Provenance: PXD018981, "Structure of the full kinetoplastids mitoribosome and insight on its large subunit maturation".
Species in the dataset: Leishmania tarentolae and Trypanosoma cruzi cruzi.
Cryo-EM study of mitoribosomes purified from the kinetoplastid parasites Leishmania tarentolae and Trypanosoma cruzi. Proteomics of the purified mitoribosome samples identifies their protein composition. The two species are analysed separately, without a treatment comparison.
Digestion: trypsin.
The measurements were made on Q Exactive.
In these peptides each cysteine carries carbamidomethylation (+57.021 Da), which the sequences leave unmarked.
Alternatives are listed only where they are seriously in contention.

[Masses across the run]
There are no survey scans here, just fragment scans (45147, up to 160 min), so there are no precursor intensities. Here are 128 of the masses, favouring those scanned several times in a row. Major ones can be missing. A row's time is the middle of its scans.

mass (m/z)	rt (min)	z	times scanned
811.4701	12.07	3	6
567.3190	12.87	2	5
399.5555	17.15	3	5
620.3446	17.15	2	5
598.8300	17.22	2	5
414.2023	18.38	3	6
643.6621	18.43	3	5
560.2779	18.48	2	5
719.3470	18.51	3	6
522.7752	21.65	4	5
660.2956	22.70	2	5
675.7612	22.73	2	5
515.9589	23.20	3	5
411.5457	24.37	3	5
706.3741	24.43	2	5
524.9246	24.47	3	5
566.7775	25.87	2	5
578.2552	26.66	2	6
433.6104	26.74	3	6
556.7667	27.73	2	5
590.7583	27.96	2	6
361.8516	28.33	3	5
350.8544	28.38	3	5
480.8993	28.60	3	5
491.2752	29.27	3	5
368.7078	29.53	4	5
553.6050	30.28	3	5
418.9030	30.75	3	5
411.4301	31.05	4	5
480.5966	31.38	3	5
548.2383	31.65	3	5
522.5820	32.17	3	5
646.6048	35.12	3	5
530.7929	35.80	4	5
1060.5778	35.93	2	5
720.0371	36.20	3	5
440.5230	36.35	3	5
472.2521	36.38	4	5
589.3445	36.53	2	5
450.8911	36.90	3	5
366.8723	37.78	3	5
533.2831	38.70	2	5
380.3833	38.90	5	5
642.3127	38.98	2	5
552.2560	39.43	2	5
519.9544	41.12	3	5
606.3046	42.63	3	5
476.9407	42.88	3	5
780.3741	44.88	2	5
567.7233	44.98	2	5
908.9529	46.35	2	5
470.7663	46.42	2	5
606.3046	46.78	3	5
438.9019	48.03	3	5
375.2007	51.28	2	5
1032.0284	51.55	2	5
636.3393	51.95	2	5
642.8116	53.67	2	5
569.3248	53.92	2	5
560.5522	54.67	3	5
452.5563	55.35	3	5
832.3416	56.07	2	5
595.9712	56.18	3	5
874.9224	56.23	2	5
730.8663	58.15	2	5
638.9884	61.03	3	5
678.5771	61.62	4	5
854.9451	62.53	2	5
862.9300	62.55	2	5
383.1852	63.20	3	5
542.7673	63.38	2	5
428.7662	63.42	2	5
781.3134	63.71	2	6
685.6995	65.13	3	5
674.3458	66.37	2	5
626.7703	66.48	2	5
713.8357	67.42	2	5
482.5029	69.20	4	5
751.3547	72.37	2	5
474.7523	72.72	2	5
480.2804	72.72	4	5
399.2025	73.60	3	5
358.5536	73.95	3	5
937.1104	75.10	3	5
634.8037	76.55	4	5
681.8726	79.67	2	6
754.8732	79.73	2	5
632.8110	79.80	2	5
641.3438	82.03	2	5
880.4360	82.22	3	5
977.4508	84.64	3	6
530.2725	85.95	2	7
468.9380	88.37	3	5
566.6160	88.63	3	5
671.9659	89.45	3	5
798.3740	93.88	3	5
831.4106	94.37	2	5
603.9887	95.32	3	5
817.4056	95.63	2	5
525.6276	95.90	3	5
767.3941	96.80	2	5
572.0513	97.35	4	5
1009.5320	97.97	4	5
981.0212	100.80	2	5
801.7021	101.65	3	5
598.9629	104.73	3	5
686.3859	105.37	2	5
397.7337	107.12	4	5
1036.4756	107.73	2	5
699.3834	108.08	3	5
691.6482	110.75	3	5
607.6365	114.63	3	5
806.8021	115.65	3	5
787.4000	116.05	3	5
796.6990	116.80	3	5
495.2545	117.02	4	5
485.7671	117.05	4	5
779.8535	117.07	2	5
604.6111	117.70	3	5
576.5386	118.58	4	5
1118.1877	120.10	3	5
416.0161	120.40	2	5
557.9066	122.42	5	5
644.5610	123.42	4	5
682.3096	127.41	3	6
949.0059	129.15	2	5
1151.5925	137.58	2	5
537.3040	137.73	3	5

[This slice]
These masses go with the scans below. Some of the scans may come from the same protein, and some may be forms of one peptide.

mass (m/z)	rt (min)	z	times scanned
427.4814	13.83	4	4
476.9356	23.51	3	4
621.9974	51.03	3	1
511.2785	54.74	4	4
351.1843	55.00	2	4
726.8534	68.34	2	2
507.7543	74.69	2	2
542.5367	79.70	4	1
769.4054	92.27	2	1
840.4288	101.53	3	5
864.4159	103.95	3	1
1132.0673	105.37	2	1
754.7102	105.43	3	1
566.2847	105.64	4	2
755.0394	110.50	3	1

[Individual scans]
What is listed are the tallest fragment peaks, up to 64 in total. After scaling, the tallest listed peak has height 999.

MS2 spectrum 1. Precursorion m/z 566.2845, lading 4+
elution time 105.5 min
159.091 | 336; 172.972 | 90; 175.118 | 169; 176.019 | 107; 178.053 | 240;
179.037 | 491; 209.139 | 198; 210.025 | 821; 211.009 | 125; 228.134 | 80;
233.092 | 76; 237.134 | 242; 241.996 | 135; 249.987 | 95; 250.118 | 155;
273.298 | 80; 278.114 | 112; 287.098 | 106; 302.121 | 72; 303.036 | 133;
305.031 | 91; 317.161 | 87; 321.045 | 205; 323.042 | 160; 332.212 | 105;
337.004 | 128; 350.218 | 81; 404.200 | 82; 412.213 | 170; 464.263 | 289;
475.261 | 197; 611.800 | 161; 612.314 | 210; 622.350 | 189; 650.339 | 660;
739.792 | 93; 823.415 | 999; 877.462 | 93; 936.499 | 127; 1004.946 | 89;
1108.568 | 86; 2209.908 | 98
Matched peaks:
159.09 → Imm-W
175.12 → y1
209.14 → a2
228.13 → internal LN
237.13 → b2
250.12 → internal NY-CO
278.11 → internal NY
287.10 → internal DGN
317.16 → b5-NH3(2+)
332.21 → b3-H2O
350.22 → b3
412.21 → y7(2+)
464.26 → b4
475.26 → y4
611.80 → y11(2+)
612.31 → y5
650.34 → b5
823.42 → y7
877.46 → b7
936.50 → y8
Peptide: HVLNWLNYDGNLPNHNSVR - very high
From: Uncharacterized protein (C3747_110g63, A0A2V2WDT7, Trypanosoma cruzi)

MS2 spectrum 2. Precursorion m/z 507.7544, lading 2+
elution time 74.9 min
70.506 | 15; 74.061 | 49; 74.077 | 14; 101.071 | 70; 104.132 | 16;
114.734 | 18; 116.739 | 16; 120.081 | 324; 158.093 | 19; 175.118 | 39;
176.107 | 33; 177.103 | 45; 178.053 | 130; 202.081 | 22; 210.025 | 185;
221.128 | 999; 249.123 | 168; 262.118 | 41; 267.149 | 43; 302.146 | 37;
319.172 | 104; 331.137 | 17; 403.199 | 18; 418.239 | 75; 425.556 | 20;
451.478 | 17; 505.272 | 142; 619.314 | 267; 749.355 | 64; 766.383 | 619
Matched peaks:
74.06 → a1
120.08 → Imm-F
158.09 → y1-NH3
175.12 → y1
202.08 → internal NS
221.13 → a2
249.12 → b2
262.12 → internal FN
302.15 → y3-NH3
319.17 → y3
418.24 → y4
505.27 → y5
619.31 → y6
749.36 → y7-NH3
766.38 → y7
Peptide: TFFNSVGSR - very high
From: Uncharacterized protein (C3747_110g63, A0A2V2WDT7, Trypanosoma cruzi)

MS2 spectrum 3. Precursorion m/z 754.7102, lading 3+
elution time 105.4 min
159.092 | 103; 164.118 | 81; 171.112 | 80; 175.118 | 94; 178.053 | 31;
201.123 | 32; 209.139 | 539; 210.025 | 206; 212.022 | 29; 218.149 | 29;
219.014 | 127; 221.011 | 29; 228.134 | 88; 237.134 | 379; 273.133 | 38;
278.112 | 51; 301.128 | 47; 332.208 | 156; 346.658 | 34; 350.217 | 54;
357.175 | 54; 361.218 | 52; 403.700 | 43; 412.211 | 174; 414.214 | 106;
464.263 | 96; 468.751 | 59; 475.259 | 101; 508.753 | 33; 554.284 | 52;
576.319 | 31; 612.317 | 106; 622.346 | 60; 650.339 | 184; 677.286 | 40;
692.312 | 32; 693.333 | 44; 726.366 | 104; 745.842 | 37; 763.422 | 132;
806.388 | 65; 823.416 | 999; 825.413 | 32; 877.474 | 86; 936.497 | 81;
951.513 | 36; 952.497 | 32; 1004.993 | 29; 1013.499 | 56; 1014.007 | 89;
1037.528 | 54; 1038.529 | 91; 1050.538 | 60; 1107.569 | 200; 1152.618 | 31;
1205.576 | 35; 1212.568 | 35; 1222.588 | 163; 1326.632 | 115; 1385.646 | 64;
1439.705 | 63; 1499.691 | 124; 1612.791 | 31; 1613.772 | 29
The same neutral mass as scan 1, in a different charge state and at about the same time. Recurring here: scan 1's b5, b7, y1, y4, y5, y7, y7(2+) and y8.
Matched peaks:
159.09 → Imm-W
175.12 → y1
209.14 → a2
228.13 → internal LN
237.13 → b2
273.13 → internal NW-CO
278.11 → internal NY
301.13 → internal NW
332.21 → b3-H2O
350.22 → b3
361.22 → y3
403.70 → y7-NH3(2+)
412.21 → y7(2+)
414.21 → internal LNW
464.26 → b4
468.75 → y8(2+)
475.26 → y4
554.28 → y10(2+)
612.32 → y5
622.35 → a5
650.34 → b5
693.33 → y12(2+)
726.37 → y6
763.42 → b6
806.39 → y7-NH3
823.42 → y7
877.47 → b7
936.50 → y8
1004.99 → y17-NH3(2+)
1013.50 → y17(2+)
1014.01 → y17(2+) M+1
1050.54 → y9
1107.57 → y10
1205.58 → y11-NH3
1212.57 → b10
1222.59 → y11
1326.63 → b11
1385.65 → y12
1439.71 → b12
1499.69 → y13
1612.79 → y14
Peptide: HVLNWLNYDGNLPNHNSVR - very high
From: Uncharacterized protein (C3747_110g63, A0A2V2WDT7, Trypanosoma cruzi)

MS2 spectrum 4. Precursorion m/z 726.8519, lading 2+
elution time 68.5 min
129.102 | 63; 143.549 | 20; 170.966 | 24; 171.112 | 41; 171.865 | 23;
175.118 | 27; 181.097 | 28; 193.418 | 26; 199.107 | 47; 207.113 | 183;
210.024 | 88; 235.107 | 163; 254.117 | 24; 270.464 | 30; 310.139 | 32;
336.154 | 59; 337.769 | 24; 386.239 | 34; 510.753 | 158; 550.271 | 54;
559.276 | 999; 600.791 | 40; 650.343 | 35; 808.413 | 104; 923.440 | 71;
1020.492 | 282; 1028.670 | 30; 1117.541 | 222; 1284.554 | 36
Matched peaks:
171.11 → internal TP-CO
175.12 → y1
181.10 → internal TP-H2O
199.11 → internal TP
207.11 → a2
235.11 → b2
310.14 → internal PPD
336.15 → b3
510.75 → y10(2+)
550.27 → y11-H2O(2+)
559.28 → y11(2+)
600.79 → y12-H2O(2+)
650.34 → y6
808.41 → y8
923.44 → y9
1020.49 → y10
1117.54 → y11
Peptide: SFTPPDGTSTTVSR - very high
From: Uncharacterized protein (ECC02_005399, A0A7J6Y486, Trypanosoma cruzi)

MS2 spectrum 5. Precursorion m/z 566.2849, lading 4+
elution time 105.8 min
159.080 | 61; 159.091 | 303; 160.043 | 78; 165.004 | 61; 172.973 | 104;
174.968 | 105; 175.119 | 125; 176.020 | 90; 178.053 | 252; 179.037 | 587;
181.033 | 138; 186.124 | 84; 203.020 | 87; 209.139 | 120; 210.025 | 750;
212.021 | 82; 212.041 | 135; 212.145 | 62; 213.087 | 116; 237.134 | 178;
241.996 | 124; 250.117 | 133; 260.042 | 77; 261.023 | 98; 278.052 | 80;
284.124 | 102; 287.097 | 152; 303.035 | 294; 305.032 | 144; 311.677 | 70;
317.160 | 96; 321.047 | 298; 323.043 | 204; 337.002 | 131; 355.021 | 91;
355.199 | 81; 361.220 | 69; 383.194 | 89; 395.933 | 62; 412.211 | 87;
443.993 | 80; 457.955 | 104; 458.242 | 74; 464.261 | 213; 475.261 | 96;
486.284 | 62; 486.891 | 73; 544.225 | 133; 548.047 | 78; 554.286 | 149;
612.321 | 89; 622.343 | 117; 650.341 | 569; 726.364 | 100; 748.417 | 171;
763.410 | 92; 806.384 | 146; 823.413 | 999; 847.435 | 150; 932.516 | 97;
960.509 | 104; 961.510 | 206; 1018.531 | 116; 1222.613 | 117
Same precursor as scan 1 and at about the same time. The peaks in common include scan 1's b2, b4, b5, y1, y4, y5, y7 and y7(2+).
Matched peaks:
159.09 → Imm-W
175.12 → y1
209.14 → a2
237.13 → b2
287.10 → internal DGN
317.16 → b5-NH3(2+)
361.22 → y3
412.21 → y7(2+)
464.26 → b4
475.26 → y4
554.29 → y10(2+)
612.32 → y5
622.34 → a5
650.34 → b5
726.36 → y6
806.38 → y7-NH3
823.41 → y7
Peptide: HVLNWLNYDGNLPNHNSVR - very high
From: Uncharacterized protein (C3747_110g63, A0A2V2WDT7, Trypanosoma cruzi)

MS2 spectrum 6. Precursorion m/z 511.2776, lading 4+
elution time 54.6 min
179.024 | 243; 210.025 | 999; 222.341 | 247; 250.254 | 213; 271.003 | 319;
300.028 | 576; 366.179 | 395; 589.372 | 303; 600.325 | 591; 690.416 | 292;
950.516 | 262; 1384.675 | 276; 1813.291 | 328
Matched peaks: no assignments
Peptide: no peptide assigned

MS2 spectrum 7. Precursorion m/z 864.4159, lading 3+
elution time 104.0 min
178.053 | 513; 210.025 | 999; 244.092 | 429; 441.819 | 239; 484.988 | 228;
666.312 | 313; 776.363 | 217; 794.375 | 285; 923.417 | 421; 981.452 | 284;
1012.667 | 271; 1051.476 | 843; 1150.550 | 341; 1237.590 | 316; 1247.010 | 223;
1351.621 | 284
Matched peaks:
244.09 → b2
666.31 → y6
776.36 → y7-H2O
794.38 → y7
923.42 → y8
981.45 → b9-H2O
1051.48 → y9
1150.55 → y10
1237.59 → y11
1351.62 → y12
Peptide: ENIGENKDVLQNSVQEQFSAADR - high
From: Uncharacterized protein (ECC02_005399, A0A7J6Y486, Trypanosoma cruzi)

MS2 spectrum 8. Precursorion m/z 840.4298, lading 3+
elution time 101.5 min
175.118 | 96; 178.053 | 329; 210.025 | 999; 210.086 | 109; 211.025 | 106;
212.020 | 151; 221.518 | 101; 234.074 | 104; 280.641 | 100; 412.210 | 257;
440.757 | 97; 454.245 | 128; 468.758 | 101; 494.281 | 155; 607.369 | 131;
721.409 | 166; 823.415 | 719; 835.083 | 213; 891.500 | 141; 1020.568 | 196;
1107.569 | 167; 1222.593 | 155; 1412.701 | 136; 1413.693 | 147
Against scan 5, this peptide measures about 257.16 Da heavier. Shared peaks include scan 5's y1, y7 and y7(2+). Moved by the same mass: scan 5's b2 to 494.28 (b4 here), b4 to 721.41 (b6 here).
Matched peaks:
175.12 → y1
412.21 → y7(2+)
454.25 → b7(2+)
468.76 → y8(2+)
494.28 → b4
607.37 → b5
721.41 → b6
823.42 → y7
1020.57 → b8
1107.57 → y10
1222.59 → y11
1412.70 → b11
1413.69 → b11 M+1
Peptide: TRHVLNWLNYDGNLPNHNSVR - very high
From: Uncharacterized protein (C3747_110g63, A0A2V2WDT7, Trypanosoma cruzi)

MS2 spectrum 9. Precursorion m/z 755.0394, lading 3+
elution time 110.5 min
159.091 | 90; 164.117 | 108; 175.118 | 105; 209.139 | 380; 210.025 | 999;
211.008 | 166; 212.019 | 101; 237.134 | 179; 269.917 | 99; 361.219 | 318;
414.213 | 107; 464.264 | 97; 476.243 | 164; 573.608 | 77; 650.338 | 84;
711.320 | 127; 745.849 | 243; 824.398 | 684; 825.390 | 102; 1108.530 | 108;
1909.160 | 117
Compared with scan 5, this peptide measures about 0.99 Da heavier. The peaks in common include scan 5's b2, b4, b5, y1 and y3. Moved by the same mass: that scan's y4 to 476.24, y7 to 824.40.
Matched peaks:
159.09 → Imm-W
175.12 → y1
209.14 → a2
237.13 → b2
361.22 → y3
414.21 → internal LNW
464.26 → b4
476.24 → y4
650.34 → b5
824.40 → y7
Peptide: HVLNWLNYDGNLPNHN[Deamidated]SVR - high
From: Uncharacterized protein (C3747_110g63, A0A2V2WDT7, Trypanosoma cruzi)

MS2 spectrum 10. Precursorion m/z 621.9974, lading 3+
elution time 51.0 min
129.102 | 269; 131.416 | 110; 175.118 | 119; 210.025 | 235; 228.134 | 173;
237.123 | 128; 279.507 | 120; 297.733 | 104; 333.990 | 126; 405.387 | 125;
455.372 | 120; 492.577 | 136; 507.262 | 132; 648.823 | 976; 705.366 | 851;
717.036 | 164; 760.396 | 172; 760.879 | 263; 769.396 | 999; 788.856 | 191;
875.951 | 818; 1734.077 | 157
Matched peaks:
175.12 → y1
228.13 → b3
648.82 → y11(2+)
705.37 → y12(2+)
760.40 → y13-H2O(2+)
760.88 → y13-NH3(2+)
769.40 → y13(2+)
875.95 → y16(2+)
Peptide: IGGVQLGSPTQQREHTR - high
From: Uncharacterized protein (ECC02_003217, A0A7J6YB46, Trypanosoma cruzi)

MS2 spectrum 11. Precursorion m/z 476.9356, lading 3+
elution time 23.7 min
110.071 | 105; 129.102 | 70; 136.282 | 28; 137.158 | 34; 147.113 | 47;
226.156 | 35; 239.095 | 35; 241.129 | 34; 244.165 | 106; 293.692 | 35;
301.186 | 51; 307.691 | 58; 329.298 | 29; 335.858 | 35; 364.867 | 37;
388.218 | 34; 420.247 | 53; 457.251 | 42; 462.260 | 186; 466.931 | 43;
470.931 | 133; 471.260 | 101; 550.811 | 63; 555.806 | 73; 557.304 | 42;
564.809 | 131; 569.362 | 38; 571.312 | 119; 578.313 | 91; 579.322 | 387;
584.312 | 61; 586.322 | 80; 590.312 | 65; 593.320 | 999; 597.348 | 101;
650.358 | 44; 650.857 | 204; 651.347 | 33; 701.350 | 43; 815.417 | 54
Matched peaks:
129.10 → y1-H2O
147.11 → y1
226.16 → y2-H2O
241.13 → b2-NH3
244.17 → y2
301.19 → y3
307.69 → b5(2+)
388.22 → y4
420.25 → b7(2+)
462.26 → b8-NH3(2+)
470.93 → precursor-H2O(3+)
471.26 → precursor-NH3(3+)
555.81 → b10-H2O(2+)
564.81 → b10(2+)
584.31 → b11-H2O(2+)
586.32 → y11(2+)
590.31 → y6
593.32 → b11(2+)
597.35 → b5-NH3
701.35 → y7-NH3
815.42 → y8
Peptide: TRLRSPQTTSGPK - very high
From: Uncharacterized protein (C3747_110g63, A0A2V2WDT7, Trypanosoma cruzi)

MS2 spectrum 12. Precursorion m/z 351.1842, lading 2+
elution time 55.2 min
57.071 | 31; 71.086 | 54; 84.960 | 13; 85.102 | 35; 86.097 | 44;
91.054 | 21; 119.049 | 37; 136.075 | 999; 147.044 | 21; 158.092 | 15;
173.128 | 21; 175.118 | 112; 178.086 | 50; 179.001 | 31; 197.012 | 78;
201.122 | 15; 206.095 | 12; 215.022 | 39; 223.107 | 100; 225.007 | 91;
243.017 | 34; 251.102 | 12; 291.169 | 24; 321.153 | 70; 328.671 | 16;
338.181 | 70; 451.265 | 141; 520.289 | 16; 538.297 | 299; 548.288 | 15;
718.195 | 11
Matched peaks: no assignments
Peptide: unknown

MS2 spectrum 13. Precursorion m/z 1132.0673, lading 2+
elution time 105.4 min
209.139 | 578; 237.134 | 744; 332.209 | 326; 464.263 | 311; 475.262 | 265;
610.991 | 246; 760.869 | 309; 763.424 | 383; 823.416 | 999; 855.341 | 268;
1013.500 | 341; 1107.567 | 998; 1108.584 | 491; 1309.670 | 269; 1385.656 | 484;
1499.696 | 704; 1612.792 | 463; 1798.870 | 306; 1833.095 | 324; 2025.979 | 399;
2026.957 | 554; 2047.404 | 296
Matched peaks:
209.14 → a2
237.13 → b2
332.21 → b3-H2O
464.26 → b4
475.26 → y4
763.42 → b6
823.42 → y7
1013.50 → y17(2+)
1107.57 → y10
1385.66 → y12
1499.70 → y13
1612.79 → y14
1798.87 → y15
2025.98 → y17
Peptide: HVLNWLNYDGNLPNHNSVR picked at isotope +1 - high
From: Uncharacterized protein (C3747_110g63, A0A2V2WDT7, Trypanosoma cruzi)

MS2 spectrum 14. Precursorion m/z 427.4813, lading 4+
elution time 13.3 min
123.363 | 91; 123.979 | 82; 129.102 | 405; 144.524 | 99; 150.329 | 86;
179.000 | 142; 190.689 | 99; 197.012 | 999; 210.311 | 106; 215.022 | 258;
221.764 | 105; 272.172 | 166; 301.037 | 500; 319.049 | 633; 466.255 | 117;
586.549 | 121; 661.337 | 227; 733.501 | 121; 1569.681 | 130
Matched peaks: no assignments
Peptide: unidentified

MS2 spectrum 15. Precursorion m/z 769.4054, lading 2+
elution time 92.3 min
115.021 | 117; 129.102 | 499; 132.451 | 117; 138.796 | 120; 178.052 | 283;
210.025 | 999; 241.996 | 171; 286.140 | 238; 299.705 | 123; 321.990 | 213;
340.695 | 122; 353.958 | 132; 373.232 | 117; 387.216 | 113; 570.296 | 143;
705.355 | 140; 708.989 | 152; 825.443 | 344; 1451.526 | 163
Matched peaks: no assignments
Peptide: no reliable match

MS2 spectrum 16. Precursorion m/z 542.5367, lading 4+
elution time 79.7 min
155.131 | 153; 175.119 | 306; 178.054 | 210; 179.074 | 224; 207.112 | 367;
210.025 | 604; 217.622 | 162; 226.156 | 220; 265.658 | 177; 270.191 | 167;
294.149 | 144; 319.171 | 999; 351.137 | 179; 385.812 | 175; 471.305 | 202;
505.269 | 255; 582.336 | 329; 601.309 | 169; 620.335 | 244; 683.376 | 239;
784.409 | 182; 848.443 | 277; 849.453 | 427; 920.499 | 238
Against scan 2, the neutral mass is about 1152.62 Da heavier. The peaks in common include scan 2's y1, y3 and y5.
Matched peaks:
175.12 → y1
226.16 → internal PK
270.19 → b2
319.17 → y3
505.27 → y5
582.34 → b5
601.31 → y6-H2O
620.34 → y11(2+)
683.38 → b6
784.41 → y15-H2O(2+)
Peptide: LRSPQTTSGPKTFFNSVGSR - high
From: Uncharacterized protein (C3747_110g63, A0A2V2WDT7, Trypanosoma cruzi)

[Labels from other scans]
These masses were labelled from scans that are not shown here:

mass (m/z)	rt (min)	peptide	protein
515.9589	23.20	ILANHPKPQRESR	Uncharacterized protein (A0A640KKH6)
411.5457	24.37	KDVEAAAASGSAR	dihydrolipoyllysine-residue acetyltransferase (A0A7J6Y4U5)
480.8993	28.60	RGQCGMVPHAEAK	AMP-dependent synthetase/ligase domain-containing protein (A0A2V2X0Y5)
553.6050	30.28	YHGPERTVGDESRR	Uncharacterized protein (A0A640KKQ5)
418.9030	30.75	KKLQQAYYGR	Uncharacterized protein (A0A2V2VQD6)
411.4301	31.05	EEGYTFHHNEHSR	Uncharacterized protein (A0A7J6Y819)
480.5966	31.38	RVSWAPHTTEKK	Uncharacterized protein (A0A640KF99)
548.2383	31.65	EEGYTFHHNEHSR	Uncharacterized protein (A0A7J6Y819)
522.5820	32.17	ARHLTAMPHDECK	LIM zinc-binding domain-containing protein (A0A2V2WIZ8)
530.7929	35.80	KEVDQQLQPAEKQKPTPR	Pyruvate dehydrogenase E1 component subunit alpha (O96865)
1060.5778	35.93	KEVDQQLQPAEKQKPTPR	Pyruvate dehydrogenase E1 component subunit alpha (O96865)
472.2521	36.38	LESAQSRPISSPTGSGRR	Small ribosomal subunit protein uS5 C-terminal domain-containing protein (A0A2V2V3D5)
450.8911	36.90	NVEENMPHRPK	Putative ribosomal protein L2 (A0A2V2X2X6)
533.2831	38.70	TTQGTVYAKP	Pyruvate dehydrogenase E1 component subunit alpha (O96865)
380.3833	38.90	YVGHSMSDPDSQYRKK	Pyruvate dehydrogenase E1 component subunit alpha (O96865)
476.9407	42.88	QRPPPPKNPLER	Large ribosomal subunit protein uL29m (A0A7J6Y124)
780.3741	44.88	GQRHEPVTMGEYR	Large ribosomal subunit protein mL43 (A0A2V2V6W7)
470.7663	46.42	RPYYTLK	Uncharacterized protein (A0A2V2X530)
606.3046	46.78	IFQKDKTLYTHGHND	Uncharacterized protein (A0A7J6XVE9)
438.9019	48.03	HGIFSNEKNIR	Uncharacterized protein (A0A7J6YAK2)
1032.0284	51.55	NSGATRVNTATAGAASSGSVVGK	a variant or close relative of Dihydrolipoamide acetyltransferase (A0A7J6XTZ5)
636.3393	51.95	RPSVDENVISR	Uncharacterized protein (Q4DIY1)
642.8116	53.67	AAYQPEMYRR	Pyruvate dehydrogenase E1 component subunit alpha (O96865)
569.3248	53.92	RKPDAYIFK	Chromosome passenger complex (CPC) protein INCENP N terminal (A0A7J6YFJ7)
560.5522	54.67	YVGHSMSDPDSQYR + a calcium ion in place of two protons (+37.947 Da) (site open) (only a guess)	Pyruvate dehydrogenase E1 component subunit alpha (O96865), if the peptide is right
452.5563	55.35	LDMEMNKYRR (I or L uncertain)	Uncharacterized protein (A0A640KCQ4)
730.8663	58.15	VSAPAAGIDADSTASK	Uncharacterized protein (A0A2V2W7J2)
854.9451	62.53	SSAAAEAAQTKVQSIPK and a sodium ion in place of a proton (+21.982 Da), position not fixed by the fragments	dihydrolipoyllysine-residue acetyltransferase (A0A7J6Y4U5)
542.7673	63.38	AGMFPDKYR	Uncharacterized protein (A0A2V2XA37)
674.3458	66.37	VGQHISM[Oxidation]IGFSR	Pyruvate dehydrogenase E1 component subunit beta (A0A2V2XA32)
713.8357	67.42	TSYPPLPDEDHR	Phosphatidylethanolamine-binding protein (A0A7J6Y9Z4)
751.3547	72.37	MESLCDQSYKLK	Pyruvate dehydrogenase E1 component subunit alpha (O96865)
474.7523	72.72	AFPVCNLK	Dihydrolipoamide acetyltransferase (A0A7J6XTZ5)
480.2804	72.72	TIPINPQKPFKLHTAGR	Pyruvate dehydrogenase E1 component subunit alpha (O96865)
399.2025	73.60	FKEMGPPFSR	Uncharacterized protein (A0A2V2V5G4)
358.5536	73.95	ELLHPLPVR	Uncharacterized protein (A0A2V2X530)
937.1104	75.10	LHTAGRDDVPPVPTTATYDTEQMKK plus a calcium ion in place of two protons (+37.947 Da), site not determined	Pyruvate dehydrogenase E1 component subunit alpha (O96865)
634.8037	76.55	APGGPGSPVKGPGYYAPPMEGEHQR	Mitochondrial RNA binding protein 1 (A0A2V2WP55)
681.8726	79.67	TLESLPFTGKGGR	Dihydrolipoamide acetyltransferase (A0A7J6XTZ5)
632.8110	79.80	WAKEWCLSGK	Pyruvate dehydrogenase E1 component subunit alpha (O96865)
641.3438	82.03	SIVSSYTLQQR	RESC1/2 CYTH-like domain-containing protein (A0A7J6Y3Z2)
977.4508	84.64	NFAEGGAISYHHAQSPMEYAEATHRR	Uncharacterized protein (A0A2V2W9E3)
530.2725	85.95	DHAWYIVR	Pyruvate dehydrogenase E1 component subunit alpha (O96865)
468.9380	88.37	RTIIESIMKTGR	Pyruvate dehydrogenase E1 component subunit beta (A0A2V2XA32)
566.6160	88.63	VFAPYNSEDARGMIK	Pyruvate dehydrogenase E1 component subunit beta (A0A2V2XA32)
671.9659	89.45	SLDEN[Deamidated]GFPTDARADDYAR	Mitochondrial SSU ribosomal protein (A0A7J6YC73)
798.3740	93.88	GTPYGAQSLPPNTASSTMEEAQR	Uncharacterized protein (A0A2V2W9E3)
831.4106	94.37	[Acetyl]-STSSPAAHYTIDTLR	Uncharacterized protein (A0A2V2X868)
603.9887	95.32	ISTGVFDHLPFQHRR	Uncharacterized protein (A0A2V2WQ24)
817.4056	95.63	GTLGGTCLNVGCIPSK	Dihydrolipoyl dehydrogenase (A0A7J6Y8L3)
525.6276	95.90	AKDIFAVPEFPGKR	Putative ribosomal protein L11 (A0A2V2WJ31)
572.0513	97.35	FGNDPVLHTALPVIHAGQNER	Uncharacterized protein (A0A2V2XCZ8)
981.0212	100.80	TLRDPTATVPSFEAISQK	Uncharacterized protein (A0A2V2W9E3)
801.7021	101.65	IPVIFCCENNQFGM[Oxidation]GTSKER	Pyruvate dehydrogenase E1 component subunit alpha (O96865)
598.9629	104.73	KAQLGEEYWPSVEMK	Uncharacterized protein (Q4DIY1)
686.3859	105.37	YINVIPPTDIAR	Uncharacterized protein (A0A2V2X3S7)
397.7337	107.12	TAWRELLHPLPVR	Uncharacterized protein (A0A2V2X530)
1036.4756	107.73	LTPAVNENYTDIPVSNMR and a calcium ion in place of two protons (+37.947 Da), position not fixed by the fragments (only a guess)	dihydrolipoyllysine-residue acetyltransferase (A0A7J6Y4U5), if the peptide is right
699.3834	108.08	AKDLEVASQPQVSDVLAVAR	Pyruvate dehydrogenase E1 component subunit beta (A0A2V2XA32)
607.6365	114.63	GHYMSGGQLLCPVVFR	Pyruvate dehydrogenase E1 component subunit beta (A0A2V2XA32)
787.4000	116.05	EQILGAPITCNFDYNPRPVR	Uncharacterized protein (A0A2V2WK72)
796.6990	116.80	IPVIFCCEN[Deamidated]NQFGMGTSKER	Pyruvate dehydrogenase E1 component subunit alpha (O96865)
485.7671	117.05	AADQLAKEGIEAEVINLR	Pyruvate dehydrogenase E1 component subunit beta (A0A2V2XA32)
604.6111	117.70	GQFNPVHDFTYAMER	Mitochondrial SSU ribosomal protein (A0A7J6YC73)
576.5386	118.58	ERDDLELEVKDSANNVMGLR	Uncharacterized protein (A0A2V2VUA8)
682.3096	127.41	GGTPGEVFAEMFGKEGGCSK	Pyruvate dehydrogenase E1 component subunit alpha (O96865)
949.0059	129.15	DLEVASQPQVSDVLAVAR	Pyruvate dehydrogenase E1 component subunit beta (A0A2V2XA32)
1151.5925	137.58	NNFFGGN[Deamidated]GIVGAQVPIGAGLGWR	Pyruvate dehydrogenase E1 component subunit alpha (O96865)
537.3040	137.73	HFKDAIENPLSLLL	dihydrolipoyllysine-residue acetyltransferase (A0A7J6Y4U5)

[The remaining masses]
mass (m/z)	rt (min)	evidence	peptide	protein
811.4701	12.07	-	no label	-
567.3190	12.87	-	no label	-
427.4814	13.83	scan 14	no label	-
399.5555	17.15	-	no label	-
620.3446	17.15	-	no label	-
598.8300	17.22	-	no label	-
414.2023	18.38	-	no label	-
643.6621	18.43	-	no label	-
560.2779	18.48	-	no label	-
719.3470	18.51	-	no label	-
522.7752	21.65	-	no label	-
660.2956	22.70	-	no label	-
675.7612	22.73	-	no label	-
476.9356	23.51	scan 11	TRLRSPQTTSGPK	Uncharacterized protein (A0A2V2WDT7)
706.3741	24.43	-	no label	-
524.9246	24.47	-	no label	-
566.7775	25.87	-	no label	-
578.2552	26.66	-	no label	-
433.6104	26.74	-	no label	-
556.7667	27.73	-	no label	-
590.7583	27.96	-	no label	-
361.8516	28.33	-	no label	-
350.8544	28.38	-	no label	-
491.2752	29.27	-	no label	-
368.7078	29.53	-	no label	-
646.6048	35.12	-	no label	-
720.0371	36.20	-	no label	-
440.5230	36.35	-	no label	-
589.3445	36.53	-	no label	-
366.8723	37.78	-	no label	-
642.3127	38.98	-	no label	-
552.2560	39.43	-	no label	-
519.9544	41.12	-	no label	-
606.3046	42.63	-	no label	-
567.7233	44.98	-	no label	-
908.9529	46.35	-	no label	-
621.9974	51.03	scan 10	IGGVQLGSPTQQREHTR	Uncharacterized protein (A0A7J6YB46)
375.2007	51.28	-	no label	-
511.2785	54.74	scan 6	no label	-
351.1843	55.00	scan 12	no label	-
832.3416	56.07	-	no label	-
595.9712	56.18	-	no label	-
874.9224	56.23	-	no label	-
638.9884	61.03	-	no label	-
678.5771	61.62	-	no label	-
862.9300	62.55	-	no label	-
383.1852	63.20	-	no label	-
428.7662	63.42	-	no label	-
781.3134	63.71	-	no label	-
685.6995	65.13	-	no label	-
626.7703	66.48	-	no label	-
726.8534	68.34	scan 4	SFTPPDGTSTTVSR	Uncharacterized protein (A0A7J6Y486)
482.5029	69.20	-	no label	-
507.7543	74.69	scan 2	TFFNSVGSR	Uncharacterized protein (A0A2V2WDT7)
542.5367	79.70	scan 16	LRSPQTTSGPKTFFNSVGSR	Uncharacterized protein (A0A2V2WDT7)
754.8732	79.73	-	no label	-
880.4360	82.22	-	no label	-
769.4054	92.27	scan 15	no label	-
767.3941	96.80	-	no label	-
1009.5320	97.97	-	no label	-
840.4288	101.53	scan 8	TRHVLNWLNYDGNLPNHNSVR	Uncharacterized protein (A0A2V2WDT7)
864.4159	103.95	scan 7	ENIGENKDVLQNSVQEQFSAADR	Uncharacterized protein (A0A7J6Y486)
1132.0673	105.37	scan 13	HVLNWLNYDGNLPNHNSVR picked at isotope +1	Uncharacterized protein (A0A2V2WDT7)
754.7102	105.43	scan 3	HVLNWLNYDGNLPNHNSVR	Uncharacterized protein (A0A2V2WDT7)
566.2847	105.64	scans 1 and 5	HVLNWLNYDGNLPNHNSVR	Uncharacterized protein (A0A2V2WDT7)
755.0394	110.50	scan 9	HVLNWLNYDGNLPNHN[Deamidated]SVR	Uncharacterized protein (A0A2V2WDT7)
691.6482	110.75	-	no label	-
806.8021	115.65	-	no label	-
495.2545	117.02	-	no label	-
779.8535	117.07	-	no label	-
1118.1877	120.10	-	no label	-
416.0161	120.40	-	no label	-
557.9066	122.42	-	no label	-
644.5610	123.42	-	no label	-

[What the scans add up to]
- Scans 1, 2, 3, 5, 8, 9, 11, 13 and 16: 5 peptides of Uncharacterized protein (C3747_110g63, A0A2V2WDT7, Trypanosoma cruzi). These scans cover residues 276-296 and 304-325 of its 341 residues.
- Scans 4 and 7: 2 peptides of Uncharacterized protein (ECC02_005399, A0A7J6Y486, Trypanosoma cruzi). These scans cover residues 329-351 and 546-559 of its 748 residues.